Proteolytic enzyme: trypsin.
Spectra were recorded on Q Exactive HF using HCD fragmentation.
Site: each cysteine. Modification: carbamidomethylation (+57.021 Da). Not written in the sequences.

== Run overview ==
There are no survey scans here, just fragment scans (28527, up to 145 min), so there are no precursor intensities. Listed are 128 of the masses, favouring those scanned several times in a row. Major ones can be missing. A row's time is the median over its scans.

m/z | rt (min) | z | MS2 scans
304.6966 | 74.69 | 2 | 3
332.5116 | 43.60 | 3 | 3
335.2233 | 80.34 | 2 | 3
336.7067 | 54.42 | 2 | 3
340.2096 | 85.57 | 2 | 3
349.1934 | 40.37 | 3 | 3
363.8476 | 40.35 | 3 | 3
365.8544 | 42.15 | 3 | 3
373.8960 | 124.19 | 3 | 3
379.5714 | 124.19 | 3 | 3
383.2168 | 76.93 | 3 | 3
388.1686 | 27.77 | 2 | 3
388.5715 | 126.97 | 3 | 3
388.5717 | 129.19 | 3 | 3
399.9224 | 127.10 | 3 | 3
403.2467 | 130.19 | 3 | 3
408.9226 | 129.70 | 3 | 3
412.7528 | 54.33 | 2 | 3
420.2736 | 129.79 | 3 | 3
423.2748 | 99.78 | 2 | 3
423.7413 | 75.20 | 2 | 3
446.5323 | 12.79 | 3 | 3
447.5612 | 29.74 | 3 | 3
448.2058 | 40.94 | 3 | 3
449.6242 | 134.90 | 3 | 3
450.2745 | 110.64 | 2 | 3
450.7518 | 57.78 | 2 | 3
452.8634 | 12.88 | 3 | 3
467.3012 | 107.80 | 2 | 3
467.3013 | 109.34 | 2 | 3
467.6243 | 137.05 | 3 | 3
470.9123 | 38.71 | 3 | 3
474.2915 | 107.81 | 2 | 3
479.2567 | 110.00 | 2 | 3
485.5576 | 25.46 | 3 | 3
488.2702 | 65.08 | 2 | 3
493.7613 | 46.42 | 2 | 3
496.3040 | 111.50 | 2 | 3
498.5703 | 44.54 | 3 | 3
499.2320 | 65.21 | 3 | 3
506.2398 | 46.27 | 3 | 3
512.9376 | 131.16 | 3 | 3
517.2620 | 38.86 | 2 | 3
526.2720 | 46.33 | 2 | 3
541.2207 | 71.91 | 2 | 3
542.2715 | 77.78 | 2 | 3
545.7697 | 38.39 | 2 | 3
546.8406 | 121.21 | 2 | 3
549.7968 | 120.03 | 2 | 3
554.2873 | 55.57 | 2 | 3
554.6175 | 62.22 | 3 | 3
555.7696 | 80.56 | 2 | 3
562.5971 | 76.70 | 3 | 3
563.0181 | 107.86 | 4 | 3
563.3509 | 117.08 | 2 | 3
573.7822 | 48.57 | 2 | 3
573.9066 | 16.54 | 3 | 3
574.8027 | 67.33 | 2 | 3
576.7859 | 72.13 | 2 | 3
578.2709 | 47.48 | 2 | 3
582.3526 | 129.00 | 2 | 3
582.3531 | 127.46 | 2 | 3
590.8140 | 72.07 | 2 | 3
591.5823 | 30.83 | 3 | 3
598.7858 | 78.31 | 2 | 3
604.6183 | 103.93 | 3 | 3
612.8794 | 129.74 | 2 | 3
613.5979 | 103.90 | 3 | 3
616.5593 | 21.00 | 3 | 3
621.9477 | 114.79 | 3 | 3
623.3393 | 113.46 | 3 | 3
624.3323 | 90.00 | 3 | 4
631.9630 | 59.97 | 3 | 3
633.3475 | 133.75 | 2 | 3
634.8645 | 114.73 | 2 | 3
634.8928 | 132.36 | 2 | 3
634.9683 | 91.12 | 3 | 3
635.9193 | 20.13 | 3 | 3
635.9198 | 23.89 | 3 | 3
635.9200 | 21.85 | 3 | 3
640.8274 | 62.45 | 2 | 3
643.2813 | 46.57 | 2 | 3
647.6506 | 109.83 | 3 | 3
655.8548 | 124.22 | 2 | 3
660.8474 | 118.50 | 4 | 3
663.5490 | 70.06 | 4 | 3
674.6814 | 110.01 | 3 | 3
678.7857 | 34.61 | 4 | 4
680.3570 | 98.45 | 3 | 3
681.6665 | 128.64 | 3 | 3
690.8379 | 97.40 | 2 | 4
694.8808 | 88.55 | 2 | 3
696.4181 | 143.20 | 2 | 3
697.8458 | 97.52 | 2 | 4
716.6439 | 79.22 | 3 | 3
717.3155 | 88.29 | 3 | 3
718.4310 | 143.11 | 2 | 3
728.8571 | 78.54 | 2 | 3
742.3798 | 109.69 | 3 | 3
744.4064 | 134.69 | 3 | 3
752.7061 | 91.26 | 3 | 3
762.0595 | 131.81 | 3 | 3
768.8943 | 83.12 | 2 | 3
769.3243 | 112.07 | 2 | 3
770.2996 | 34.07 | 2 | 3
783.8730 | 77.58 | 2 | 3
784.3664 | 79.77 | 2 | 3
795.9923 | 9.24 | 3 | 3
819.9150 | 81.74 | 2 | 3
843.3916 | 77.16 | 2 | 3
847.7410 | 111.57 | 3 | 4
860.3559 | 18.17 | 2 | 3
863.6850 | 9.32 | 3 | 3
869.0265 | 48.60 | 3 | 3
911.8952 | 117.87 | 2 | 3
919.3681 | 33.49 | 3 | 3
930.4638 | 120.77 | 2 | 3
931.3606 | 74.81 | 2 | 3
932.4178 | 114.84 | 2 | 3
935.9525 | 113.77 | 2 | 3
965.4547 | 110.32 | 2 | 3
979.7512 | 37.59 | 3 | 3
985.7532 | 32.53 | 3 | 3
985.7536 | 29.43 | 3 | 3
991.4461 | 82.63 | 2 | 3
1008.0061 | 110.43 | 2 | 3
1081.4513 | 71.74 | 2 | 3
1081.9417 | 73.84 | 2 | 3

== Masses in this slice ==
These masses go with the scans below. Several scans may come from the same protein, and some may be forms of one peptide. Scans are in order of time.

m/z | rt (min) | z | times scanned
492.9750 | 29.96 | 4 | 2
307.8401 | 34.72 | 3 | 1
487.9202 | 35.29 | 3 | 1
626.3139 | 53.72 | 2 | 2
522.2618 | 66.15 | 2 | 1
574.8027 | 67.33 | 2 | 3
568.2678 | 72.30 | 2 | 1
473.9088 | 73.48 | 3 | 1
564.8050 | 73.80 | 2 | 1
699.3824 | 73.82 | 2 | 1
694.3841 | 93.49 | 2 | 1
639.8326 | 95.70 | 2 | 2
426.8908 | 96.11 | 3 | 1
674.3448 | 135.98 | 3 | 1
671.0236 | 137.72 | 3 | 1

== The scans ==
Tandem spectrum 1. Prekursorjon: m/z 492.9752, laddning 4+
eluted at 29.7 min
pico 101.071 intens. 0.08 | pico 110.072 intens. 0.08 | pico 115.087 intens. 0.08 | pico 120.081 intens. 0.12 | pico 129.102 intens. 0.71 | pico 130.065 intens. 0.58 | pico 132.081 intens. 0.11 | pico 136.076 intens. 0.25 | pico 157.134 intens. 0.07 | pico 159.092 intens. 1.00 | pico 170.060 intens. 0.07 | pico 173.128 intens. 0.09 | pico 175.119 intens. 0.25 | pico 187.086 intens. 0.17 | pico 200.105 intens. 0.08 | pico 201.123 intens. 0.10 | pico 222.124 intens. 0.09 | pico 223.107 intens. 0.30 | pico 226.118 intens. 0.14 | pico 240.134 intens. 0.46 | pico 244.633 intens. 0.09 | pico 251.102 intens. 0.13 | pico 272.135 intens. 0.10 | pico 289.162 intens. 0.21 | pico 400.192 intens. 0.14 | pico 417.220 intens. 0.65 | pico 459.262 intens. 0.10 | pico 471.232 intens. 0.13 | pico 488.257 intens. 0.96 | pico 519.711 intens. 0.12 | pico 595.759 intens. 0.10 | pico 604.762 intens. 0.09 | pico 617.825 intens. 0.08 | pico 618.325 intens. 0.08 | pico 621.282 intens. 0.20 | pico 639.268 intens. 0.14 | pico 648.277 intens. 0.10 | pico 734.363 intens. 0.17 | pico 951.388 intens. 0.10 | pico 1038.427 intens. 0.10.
Peak labels:
y1+ +R	175.119
y2+ +N	289.162
y3+ +Q	417.220
y4+ +A	488.257
y4++	244.633
b11++	604.762
b12++ +S	648.277
y2-NH3+	272.135
y3-NH3+	400.192
y4-NH3+	471.232
b2-H2O+	240.134
b11-H2O++	595.759
b12-H2O++	639.268
int QA	200.105
int PQ	226.118
imm. Q	101.071
imm. H	110.072
imm. W	159.092
Proposed peptide: EKPQASGHDEESWAQNR 0.90

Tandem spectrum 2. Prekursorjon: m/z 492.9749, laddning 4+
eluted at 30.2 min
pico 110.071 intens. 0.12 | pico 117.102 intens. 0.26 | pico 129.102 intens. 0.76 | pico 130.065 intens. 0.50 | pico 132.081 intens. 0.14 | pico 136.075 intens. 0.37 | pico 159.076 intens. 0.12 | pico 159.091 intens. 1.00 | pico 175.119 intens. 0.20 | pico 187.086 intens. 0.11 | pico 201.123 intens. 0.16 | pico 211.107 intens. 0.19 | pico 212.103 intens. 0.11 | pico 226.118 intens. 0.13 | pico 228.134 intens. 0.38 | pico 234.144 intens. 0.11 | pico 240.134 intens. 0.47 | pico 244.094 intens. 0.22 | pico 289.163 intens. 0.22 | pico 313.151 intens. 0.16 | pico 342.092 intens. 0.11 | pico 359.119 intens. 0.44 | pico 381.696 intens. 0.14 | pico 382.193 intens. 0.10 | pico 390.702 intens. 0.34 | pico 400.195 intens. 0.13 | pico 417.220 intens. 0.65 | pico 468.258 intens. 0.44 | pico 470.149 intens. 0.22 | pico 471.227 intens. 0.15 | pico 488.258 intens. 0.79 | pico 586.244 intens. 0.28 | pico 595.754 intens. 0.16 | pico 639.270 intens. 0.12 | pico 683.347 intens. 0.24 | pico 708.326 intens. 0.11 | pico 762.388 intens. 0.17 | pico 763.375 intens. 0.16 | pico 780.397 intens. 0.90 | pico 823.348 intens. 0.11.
Same precursor as scan 1. Recurring here: that scan's y1+, y2+, y3+ and y4+.
Peak labels:
y1+ +R	175.119
y2+ +N	289.163
y3+ +Q	417.220
y4+ +A	488.258
y3-NH3+	400.195
y4-NH3+	471.227
b2-H2O+	240.134
b11-H2O++	595.754
b12-H2O++	639.270
imm. H	110.071
imm. W	159.091
Proposed peptide: EKPQASGHDEESWAQNR 0.90

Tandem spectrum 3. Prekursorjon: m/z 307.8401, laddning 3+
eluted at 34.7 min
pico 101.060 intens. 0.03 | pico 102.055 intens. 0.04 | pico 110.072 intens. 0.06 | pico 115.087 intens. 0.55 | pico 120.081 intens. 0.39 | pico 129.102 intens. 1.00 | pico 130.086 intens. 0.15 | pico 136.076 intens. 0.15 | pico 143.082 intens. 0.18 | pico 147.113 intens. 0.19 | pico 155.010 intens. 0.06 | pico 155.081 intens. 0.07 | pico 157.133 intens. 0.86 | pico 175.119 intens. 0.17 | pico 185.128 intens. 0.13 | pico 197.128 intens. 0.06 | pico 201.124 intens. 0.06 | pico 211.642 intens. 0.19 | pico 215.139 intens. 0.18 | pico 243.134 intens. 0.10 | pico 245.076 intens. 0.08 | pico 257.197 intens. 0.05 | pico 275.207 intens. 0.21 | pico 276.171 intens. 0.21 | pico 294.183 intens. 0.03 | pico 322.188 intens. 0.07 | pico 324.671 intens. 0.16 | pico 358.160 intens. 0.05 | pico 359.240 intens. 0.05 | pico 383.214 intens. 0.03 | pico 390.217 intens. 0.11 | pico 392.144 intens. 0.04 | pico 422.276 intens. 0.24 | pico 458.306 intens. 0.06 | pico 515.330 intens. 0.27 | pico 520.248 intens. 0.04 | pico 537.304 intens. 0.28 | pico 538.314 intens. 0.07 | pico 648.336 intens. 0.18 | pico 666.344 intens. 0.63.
Peak labels:
y1+ +K	147.113
y2+ +K	275.207
y3+ +F	422.276
y3++	211.642
y4+ +D	537.304
y5+ +E	666.344
y6++ +I	390.217
b2+ +AA	143.082
y1-H2O+	129.102
y1-NH3+	130.086
y2-H2O+	257.197
y5-H2O+	648.336
y5-H2O++	324.671
a2+	115.087
int AI-CO	157.133
int AI	185.128
int IE-CO	215.139
int IE	243.134
int ED	245.076
int FK	276.171
int IED	358.160
int EDF	392.144
imm. E	102.055
imm. F	120.081
Proposed peptide: AAIEDFKK 0.99

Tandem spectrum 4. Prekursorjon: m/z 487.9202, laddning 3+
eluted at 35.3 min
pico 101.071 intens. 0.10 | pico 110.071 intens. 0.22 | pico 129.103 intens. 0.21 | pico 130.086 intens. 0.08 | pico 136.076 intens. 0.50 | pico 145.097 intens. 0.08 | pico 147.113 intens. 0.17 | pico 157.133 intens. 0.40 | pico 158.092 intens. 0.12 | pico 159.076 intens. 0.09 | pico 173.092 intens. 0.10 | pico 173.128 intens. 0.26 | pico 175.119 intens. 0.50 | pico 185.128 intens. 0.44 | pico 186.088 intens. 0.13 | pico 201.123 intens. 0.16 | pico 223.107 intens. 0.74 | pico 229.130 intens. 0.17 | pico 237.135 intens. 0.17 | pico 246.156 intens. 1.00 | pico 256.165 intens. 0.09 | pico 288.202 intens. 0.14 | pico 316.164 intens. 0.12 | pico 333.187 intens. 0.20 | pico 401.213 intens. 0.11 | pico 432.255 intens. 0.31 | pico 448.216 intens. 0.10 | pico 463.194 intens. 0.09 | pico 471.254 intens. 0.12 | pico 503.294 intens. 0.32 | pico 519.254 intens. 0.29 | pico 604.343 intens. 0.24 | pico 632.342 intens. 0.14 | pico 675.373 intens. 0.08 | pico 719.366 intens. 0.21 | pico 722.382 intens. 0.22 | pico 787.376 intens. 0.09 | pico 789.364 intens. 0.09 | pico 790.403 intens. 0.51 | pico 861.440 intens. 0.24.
Peak labels:
y1+ +R	175.119
y3+ +TG	333.187
y4+ +V	432.255
y5+ +A	503.294
y6+ +T	604.343
y7+ +A	675.373
b2+ +VH	237.135
b7+	787.376
y1-NH3+	158.092
y3-NH3+	316.164
imm. Q	101.071
imm. H	110.071
imm. Y	136.076
Proposed peptide: VHTTYGQATAVTGR 0.99
Likely also present: IAASLASGER [z=2] - b2+ 185.128, b3+ 256.165, y4+ 448.216, y5+ 519.254, y7+ 719.366, y8+ 790.403, y9+ 861.440

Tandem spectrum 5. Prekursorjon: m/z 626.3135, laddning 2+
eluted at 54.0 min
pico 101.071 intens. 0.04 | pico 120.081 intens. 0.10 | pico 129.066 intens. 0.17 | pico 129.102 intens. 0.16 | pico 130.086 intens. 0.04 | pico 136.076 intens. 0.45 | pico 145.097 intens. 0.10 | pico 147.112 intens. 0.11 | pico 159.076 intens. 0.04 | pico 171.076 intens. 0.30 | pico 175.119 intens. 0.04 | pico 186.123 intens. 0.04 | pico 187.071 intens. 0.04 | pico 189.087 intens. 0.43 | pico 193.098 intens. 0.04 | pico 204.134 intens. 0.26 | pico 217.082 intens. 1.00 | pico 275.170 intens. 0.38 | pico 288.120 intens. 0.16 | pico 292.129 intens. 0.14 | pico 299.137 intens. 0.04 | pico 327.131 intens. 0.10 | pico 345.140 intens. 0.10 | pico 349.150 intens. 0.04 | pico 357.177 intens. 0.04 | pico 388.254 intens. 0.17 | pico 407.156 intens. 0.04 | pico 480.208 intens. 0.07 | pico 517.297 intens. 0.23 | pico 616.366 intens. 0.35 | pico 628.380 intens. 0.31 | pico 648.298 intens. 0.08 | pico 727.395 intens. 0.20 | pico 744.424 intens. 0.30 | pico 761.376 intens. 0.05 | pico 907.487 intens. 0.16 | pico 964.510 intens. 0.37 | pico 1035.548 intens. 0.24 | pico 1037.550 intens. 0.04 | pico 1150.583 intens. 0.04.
Peak labels:
y1+ +K	147.112
y2+ +G	204.134
y3+ +A	275.170
y4+ +I	388.254
y5+ +E	517.297
y6+ +V	616.366
y7+ +Q	744.424
y8+ +Y	907.487
y9+ +G	964.510
y10+ +A	1035.548
b2+ +TD	217.082
b3+ +A	288.120
b4+ +G	345.140
y1-H2O+	129.102
y1-NH3+	130.086
y2-H2O+	186.123
y7-NH3+	727.395
b4-H2O+	327.131
a2+	189.087
int AG	129.066
int DA-CO	159.076
int DA	187.071
int YQ	292.129
int GYQ	349.150
int QVE	357.177
int DAGY	407.156
imm. Q	101.071
imm. Y	136.076
Proposed peptide: TDAGYQVEIAGK 0.99

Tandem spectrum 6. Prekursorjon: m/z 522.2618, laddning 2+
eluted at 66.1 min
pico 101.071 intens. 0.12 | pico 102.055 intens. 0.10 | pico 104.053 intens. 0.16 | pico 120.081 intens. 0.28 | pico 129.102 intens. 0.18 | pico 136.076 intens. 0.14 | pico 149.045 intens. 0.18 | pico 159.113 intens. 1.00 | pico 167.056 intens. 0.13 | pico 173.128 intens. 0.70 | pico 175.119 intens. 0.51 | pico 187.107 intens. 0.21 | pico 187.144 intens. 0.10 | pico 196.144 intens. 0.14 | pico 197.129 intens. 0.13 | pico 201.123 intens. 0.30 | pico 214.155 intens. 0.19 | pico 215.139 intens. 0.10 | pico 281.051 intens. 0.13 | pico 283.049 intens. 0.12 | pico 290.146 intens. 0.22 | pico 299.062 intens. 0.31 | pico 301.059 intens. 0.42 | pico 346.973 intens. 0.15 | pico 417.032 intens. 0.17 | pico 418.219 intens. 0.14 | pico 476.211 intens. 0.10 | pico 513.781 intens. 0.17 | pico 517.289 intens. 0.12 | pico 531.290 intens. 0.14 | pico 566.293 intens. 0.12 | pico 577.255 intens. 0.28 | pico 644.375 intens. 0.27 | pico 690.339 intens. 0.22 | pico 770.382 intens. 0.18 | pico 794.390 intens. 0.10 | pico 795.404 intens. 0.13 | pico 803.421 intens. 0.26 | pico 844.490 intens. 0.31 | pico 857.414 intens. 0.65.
Peak labels:
y1+ +R	175.119
y4+ +EVY	566.293
y6+ +GF	770.382
y7+ +S	857.414
b2+ +SV	187.107
a2+	159.113
imm. E	102.055
imm. F	120.081
imm. Y	136.076
Proposed peptide: SVSGFEVYR 0.98
Likely also present: QLLLTADDR [z=2] - y2+ 290.146, y4+ 476.211, y5+ 577.255, y6+ 690.339, y7+ 803.421

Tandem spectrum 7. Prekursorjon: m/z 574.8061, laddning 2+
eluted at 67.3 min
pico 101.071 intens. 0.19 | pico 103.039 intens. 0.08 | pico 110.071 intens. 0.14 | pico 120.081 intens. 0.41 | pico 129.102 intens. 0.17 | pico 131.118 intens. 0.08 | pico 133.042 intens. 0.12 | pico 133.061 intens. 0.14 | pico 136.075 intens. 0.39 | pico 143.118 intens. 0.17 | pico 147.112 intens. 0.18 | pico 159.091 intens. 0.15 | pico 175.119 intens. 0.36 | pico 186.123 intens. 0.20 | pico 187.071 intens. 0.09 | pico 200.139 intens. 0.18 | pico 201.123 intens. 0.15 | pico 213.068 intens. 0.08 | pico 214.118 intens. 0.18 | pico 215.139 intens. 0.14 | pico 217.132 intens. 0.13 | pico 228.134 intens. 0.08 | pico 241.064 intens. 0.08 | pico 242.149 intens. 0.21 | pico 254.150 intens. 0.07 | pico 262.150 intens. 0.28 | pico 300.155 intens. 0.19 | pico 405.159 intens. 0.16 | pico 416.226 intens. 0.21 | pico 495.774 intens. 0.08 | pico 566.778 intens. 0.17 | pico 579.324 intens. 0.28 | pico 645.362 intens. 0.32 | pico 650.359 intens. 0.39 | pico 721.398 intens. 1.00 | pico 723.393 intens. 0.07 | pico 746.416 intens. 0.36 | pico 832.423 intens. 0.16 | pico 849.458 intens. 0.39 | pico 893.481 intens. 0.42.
Peak labels:
y1+ +R	175.119
y4+ +YQL	579.324
y5+ +A	650.359
y6+ +A	721.398
y7+ +Q	849.458
b2+ +AD	187.071
b3+ +L	300.155
y7-NH3+	832.423
imm. Q	101.071
imm. Y	136.075
Proposed peptide: ADLQAAYQLR 0.99

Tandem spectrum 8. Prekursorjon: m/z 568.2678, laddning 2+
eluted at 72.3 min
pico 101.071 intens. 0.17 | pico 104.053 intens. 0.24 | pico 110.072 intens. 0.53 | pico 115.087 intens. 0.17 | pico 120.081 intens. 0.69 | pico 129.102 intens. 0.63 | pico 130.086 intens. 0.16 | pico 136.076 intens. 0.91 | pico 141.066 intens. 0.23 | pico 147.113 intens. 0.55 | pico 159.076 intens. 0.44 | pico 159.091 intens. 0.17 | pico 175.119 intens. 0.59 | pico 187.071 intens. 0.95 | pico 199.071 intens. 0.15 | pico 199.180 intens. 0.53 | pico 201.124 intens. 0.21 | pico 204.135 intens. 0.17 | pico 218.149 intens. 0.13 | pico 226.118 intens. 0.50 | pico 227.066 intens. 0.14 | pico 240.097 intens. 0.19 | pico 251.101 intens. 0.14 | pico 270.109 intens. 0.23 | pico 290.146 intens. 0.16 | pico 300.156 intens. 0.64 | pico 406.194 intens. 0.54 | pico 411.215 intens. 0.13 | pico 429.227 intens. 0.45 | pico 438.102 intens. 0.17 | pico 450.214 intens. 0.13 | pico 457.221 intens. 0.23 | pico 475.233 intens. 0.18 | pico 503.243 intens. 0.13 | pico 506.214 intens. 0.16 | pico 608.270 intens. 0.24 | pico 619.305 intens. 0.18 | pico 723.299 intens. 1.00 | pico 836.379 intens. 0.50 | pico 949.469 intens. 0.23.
Peak labels:
y1+ +K	147.113
y2+ +G	204.135
y4+ +SD	406.194
y6+ +MA	608.270
y7+ +D	723.299
y8+ +L	836.379
y9+ +L	949.469
y9++	475.233
b2+ +GE	187.071
b3+ +L	300.156
y1-H2O+	129.102
y1-NH3+	130.086
a2+	159.076
imm. M	104.053
Proposed peptide: GELLDMASDGK 0.99

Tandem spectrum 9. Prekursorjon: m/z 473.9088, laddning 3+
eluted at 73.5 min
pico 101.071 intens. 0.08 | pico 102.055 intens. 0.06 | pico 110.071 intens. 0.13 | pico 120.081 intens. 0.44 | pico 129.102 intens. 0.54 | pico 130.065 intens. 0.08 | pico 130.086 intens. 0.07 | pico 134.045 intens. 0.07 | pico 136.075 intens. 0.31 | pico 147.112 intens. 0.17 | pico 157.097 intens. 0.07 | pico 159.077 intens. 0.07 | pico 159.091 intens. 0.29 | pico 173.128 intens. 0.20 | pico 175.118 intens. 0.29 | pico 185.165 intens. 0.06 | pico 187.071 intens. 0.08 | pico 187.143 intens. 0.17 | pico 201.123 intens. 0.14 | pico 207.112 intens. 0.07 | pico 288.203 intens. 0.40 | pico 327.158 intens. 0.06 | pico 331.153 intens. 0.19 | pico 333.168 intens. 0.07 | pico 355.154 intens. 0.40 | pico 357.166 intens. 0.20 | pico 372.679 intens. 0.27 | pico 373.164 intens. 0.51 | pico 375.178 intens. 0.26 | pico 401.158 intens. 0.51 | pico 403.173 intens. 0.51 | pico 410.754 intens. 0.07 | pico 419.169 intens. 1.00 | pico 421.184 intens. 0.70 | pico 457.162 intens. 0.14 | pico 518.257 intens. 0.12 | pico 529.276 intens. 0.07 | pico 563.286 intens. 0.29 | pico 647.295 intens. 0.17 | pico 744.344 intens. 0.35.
Peak labels:
y1+ +R	175.118
y2+ +L	288.203
y4+ +DD	518.257
y5+ +E	647.295
y6+ +P	744.344
y6++	372.679
b5+	563.286
imm. E	102.055
imm. F	120.081
Proposed peptide: KFATDIPEDDLR 0.99

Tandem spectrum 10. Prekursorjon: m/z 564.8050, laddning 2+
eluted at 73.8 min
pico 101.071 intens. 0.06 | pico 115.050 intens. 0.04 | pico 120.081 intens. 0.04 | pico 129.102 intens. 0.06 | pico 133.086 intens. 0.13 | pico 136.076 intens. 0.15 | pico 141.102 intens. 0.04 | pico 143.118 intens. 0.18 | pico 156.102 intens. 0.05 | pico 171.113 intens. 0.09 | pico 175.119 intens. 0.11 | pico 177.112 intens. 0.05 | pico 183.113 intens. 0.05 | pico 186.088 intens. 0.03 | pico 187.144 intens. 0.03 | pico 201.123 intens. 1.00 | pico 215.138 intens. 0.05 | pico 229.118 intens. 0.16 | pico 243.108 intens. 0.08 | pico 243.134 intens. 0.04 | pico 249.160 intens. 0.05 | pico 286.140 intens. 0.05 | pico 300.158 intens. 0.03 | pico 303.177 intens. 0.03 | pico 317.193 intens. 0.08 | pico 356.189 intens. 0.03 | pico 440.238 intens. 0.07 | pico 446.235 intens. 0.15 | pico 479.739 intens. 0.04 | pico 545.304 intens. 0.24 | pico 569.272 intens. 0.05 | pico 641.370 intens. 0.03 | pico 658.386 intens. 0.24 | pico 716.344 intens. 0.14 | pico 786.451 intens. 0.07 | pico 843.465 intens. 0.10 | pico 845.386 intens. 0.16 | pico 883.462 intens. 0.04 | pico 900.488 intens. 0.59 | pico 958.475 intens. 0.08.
Peak labels:
y1+ +R	175.119
y3+ +AA	317.193
y4+ +E	446.235
y5+ +V	545.304
y6+ +L	658.386
y7+ +Q	786.451
y8+ +G	843.465
y9+ +G	900.488
b2+ +DI	229.118
b3+ +G	286.140
a2+	201.123
int GG	115.050
int IG-CO	143.118
int IG	171.113
int GQ	186.088
int GGQ	243.108
int IGGQ	356.189
imm. Q	101.071
Proposed peptide: DIGGQLVEAAR 0.99

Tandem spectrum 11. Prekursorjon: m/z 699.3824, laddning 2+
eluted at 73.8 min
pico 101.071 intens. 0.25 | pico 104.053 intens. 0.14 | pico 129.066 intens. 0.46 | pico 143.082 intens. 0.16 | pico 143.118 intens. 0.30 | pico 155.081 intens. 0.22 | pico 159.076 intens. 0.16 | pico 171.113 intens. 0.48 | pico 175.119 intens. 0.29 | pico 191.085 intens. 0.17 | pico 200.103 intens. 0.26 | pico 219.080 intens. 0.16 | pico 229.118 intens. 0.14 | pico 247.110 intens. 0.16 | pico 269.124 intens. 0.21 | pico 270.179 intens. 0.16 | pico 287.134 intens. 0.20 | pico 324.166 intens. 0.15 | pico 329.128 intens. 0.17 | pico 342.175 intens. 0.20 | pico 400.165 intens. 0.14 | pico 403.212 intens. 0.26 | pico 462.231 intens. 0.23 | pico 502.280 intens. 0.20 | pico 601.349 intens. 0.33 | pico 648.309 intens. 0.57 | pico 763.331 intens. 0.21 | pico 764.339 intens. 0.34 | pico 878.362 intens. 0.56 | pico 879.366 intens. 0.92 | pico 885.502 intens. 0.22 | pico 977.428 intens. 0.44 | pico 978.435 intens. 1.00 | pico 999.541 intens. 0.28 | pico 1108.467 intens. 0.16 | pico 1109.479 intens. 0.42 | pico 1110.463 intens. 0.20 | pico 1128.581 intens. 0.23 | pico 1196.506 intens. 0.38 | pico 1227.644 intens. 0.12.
Peak labels:
y2+ +PM	247.110
y3+ +R	403.212
y4+ +V	502.280
y5+ +V	601.349
y8+ +GQV	885.502
y9+ +N	999.541
y10+ +E	1128.581
y11+ +V	1227.644
b2+ +AV	171.113
b3+ +V	270.179
a2+	143.118
imm. Q	101.071
imm. M	104.053
Proposed peptide: AVVENGQVVVRPM 0.99

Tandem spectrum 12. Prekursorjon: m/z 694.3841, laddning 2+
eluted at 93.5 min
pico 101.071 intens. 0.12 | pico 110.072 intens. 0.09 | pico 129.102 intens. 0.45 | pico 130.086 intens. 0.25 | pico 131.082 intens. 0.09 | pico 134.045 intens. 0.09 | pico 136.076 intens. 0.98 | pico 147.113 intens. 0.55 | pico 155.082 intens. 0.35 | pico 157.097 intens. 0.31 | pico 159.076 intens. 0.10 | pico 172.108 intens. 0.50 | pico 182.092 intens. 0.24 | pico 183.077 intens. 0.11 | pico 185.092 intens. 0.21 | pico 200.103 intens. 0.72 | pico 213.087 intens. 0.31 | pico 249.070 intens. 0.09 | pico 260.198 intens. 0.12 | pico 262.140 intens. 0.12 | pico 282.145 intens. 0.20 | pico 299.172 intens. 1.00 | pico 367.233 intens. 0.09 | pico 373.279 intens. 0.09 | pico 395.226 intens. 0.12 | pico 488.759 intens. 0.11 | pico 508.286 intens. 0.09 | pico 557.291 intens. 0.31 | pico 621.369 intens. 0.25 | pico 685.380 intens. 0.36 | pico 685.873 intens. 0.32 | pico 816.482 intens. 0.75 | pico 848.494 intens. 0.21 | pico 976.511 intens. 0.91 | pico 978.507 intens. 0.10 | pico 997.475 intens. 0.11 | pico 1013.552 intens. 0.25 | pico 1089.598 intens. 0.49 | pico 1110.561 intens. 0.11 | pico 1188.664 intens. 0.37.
Peak labels:
y1+ +K	147.113
y2+ +I	260.198
y3+ +L	373.279
y8+	816.482
y9+ +C	976.511
y9++	488.759
y10+ +L	1089.598
y11+ +V	1188.664
b2+ +QA	200.103
b3+ +V	299.172
y1-H2O+	129.102
y1-NH3+	130.086
b2-H2O+	182.092
b2-NH3+	183.077
b3-NH3+	282.145
b4-NH3+	395.226
b10-H2O+	997.475
b11-H2O+	1110.561
a1+	101.071
a2+	172.108
parent-H2O++	685.380
parent-NH3++	685.873
int GT-CO	131.082
int GT	159.076
Proposed peptide: QAVLCGGTVELIK 0.99

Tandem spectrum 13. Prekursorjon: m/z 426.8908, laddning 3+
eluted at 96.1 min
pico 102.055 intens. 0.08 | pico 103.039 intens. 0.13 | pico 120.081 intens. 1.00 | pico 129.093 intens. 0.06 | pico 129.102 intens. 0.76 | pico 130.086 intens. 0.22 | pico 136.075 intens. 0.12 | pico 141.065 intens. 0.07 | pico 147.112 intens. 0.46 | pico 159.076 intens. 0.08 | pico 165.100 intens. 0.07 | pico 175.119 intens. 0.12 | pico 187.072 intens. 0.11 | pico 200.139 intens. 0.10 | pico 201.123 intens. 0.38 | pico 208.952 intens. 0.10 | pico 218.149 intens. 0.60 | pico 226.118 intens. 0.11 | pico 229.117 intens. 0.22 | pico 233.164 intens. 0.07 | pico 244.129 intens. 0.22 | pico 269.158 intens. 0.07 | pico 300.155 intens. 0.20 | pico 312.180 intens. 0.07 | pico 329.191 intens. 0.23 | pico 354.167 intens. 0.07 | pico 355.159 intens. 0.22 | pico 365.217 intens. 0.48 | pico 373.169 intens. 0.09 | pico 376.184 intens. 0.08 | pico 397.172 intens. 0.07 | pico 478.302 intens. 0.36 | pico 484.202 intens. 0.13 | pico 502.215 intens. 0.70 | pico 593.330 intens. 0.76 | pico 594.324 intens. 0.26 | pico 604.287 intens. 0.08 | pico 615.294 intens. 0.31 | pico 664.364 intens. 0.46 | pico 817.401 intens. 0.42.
Peak labels:
y1+ +K	147.112
y2+ +A	218.149
y3+ +F	365.217
y4+ +L	478.302
y5+ +D	593.330
y6+ +A	664.364
b2+ +DK	244.129
b3+ +E	373.169
b4+ +E	502.215
b5+ +I	615.294
y1-H2O+	129.102
y1-NH3+	130.086
y2-H2O+	200.139
y2-NH3+	201.123
b2-H2O+	226.118
b3-H2O+	355.159
b4-H2O+	484.202
int AD-CO	159.076
int AD	187.072
int DL	229.117
int IAD	300.155
int DLF	376.184
imm. E	102.055
imm. F	120.081
Proposed peptide: DKEEIADLFAK 0.99

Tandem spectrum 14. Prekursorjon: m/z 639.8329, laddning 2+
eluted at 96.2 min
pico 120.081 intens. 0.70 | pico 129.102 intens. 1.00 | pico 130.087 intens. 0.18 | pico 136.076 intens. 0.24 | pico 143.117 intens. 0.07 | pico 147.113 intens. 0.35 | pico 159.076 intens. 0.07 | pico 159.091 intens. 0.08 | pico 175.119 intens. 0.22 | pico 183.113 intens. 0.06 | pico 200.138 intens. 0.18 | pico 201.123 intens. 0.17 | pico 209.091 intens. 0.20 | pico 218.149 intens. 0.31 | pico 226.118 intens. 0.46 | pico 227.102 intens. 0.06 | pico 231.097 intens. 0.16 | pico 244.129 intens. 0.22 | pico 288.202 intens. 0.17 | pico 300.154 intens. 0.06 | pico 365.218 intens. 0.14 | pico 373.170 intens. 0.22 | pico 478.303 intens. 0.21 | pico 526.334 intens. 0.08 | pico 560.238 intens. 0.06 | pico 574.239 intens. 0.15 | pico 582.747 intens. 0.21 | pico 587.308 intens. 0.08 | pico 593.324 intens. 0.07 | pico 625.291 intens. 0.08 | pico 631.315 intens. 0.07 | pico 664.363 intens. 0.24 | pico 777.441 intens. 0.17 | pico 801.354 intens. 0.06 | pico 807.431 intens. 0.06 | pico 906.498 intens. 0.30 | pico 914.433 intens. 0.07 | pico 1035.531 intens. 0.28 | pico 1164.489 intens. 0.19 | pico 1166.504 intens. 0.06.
Same neutral mass as scan 13, in a different charge state and at about the same time. Recurring here: that scan's b2+, b3+, y1+, y2+, y3+, y4+, y5+ and y6+.
Peak labels:
y1+ +K	147.113
y2+ +A	218.149
y3+ +F	365.218
y4+ +L	478.303
y5+ +D	593.324
y6+ +A	664.363
y7+ +I	777.441
y8+ +E	906.498
y9+ +E	1035.531
b2+ +DK	244.129
b3+ +E	373.170
b7+	801.354
b8+ +L	914.433
y1-H2O+	129.102
y1-NH3+	130.087
y2-H2O+	200.138
y2-NH3+	201.123
b2-H2O+	226.118
b2-NH3+	227.102
parent-NH3++	631.315
int IAD	300.154
imm. F	120.081
Proposed peptide: DKEEIADLFAK 0.99

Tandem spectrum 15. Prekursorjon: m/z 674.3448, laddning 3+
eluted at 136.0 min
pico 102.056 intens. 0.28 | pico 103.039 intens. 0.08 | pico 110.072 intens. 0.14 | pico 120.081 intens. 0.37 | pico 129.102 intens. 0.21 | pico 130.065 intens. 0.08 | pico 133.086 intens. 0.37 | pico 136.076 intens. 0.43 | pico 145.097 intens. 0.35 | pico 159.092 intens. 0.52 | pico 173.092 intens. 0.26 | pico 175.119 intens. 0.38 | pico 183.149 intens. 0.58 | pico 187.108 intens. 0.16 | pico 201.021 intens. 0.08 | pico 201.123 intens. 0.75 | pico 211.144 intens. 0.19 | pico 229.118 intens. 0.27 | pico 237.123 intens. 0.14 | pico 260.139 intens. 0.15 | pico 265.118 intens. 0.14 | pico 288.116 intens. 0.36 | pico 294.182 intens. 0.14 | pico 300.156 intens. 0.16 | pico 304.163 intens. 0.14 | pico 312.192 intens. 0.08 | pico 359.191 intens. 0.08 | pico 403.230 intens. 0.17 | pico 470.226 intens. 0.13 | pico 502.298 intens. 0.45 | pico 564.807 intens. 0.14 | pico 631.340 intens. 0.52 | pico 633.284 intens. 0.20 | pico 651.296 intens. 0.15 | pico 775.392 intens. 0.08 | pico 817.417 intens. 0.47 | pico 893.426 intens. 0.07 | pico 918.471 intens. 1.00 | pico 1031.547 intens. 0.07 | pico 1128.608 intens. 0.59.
Peak labels:
y1+ +R	175.119
y2+ +E	304.163
y3+ +V	403.230
y4+ +V	502.298
y5+ +E	631.340
y6+ +W	817.417
y7+ +T	918.471
y8+ +I	1031.547
y9+ +P	1128.608
y9++	564.807
b2+ +TA	173.092
b3+ +D	288.116
b6+ +VTY	651.296
b8+ +IE	893.426
b5-H2O+	470.226
b6-H2O+	633.284
a2+	145.097
int PI-CO	183.149
int VT	201.123
int PI	211.144
int EV	229.118
int TY-CO	237.123
int TY	265.118
int PIT-H2O	294.182
int PIT	312.192
imm. E	102.056
imm. Y	136.076
imm. W	159.092
Proposed peptide: TADVTYIEPITWEVVER 0.99

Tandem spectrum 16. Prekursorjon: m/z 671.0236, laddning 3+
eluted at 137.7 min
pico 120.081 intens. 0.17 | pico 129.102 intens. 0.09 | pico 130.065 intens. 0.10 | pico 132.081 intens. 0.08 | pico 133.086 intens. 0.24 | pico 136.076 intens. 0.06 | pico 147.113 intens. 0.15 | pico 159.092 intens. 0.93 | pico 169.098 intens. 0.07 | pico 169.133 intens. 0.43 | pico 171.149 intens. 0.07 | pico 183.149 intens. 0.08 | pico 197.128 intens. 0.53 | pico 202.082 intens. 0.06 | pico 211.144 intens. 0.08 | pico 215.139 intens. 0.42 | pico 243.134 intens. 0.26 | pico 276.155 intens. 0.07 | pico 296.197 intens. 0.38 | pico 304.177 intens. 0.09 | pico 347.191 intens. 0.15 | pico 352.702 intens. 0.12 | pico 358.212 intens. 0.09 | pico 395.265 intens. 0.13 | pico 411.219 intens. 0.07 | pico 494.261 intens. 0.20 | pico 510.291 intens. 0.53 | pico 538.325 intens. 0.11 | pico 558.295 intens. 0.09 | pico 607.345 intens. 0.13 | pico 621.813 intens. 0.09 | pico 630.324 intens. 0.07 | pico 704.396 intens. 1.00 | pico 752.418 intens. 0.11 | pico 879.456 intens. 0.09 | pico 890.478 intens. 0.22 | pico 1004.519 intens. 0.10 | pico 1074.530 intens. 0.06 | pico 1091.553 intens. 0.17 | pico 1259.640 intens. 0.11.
Peak labels:
y1+ +K	147.113
y2+ +E	276.155
y3+ +A	347.191
y4+ +F	494.261
y5+ +L	607.345
y5++	304.177
y6+ +P	704.396
y6++	352.702
y7+ +W	890.478
y8+ +N	1004.519
y9+ +S	1091.553
y11+ +PA	1259.640
y11++	630.324
b2+ +LE	243.134
b5+ +PVV	538.325
b7+ +VD	752.418
y1-H2O+	129.102
y2-NH3++	130.065
y9-NH3+	1074.530
y11-NH3++	621.813
a2+	215.139
int PA	169.098
int PV-CO	169.133
int PL-CO	183.149
int PV	197.128
int SN	202.082
int PL	211.144
int PVV	296.197
int PLF	358.212
int PVVV	395.265
int PVVVD	510.291
int PLFAE	558.295
imm. F	120.081
imm. W	159.092
Proposed peptide: LEPVVVDPASNWPLFAEK 0.99

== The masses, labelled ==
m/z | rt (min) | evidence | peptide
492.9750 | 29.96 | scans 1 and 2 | EKPQASGHDEESWAQNR
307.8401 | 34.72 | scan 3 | AAIEDFKK
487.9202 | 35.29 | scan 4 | VHTTYGQATAVTGR
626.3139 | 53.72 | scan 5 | TDAGYQVEIAGK
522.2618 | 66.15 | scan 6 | SVSGFEVYR
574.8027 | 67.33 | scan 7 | ADLQAAYQLR
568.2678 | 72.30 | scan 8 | GELLDMASDGK
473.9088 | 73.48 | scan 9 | KFATDIPEDDLR
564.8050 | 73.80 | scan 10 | DIGGQLVEAAR
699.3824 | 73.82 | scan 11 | AVVENGQVVVRPM
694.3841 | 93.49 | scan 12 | QAVLCGGTVELIK
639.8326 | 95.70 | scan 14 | DKEEIADLFAK
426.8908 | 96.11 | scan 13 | DKEEIADLFAK
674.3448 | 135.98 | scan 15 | TADVTYIEPITWEVVER
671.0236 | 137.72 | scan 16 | LEPVVVDPASNWPLFAEK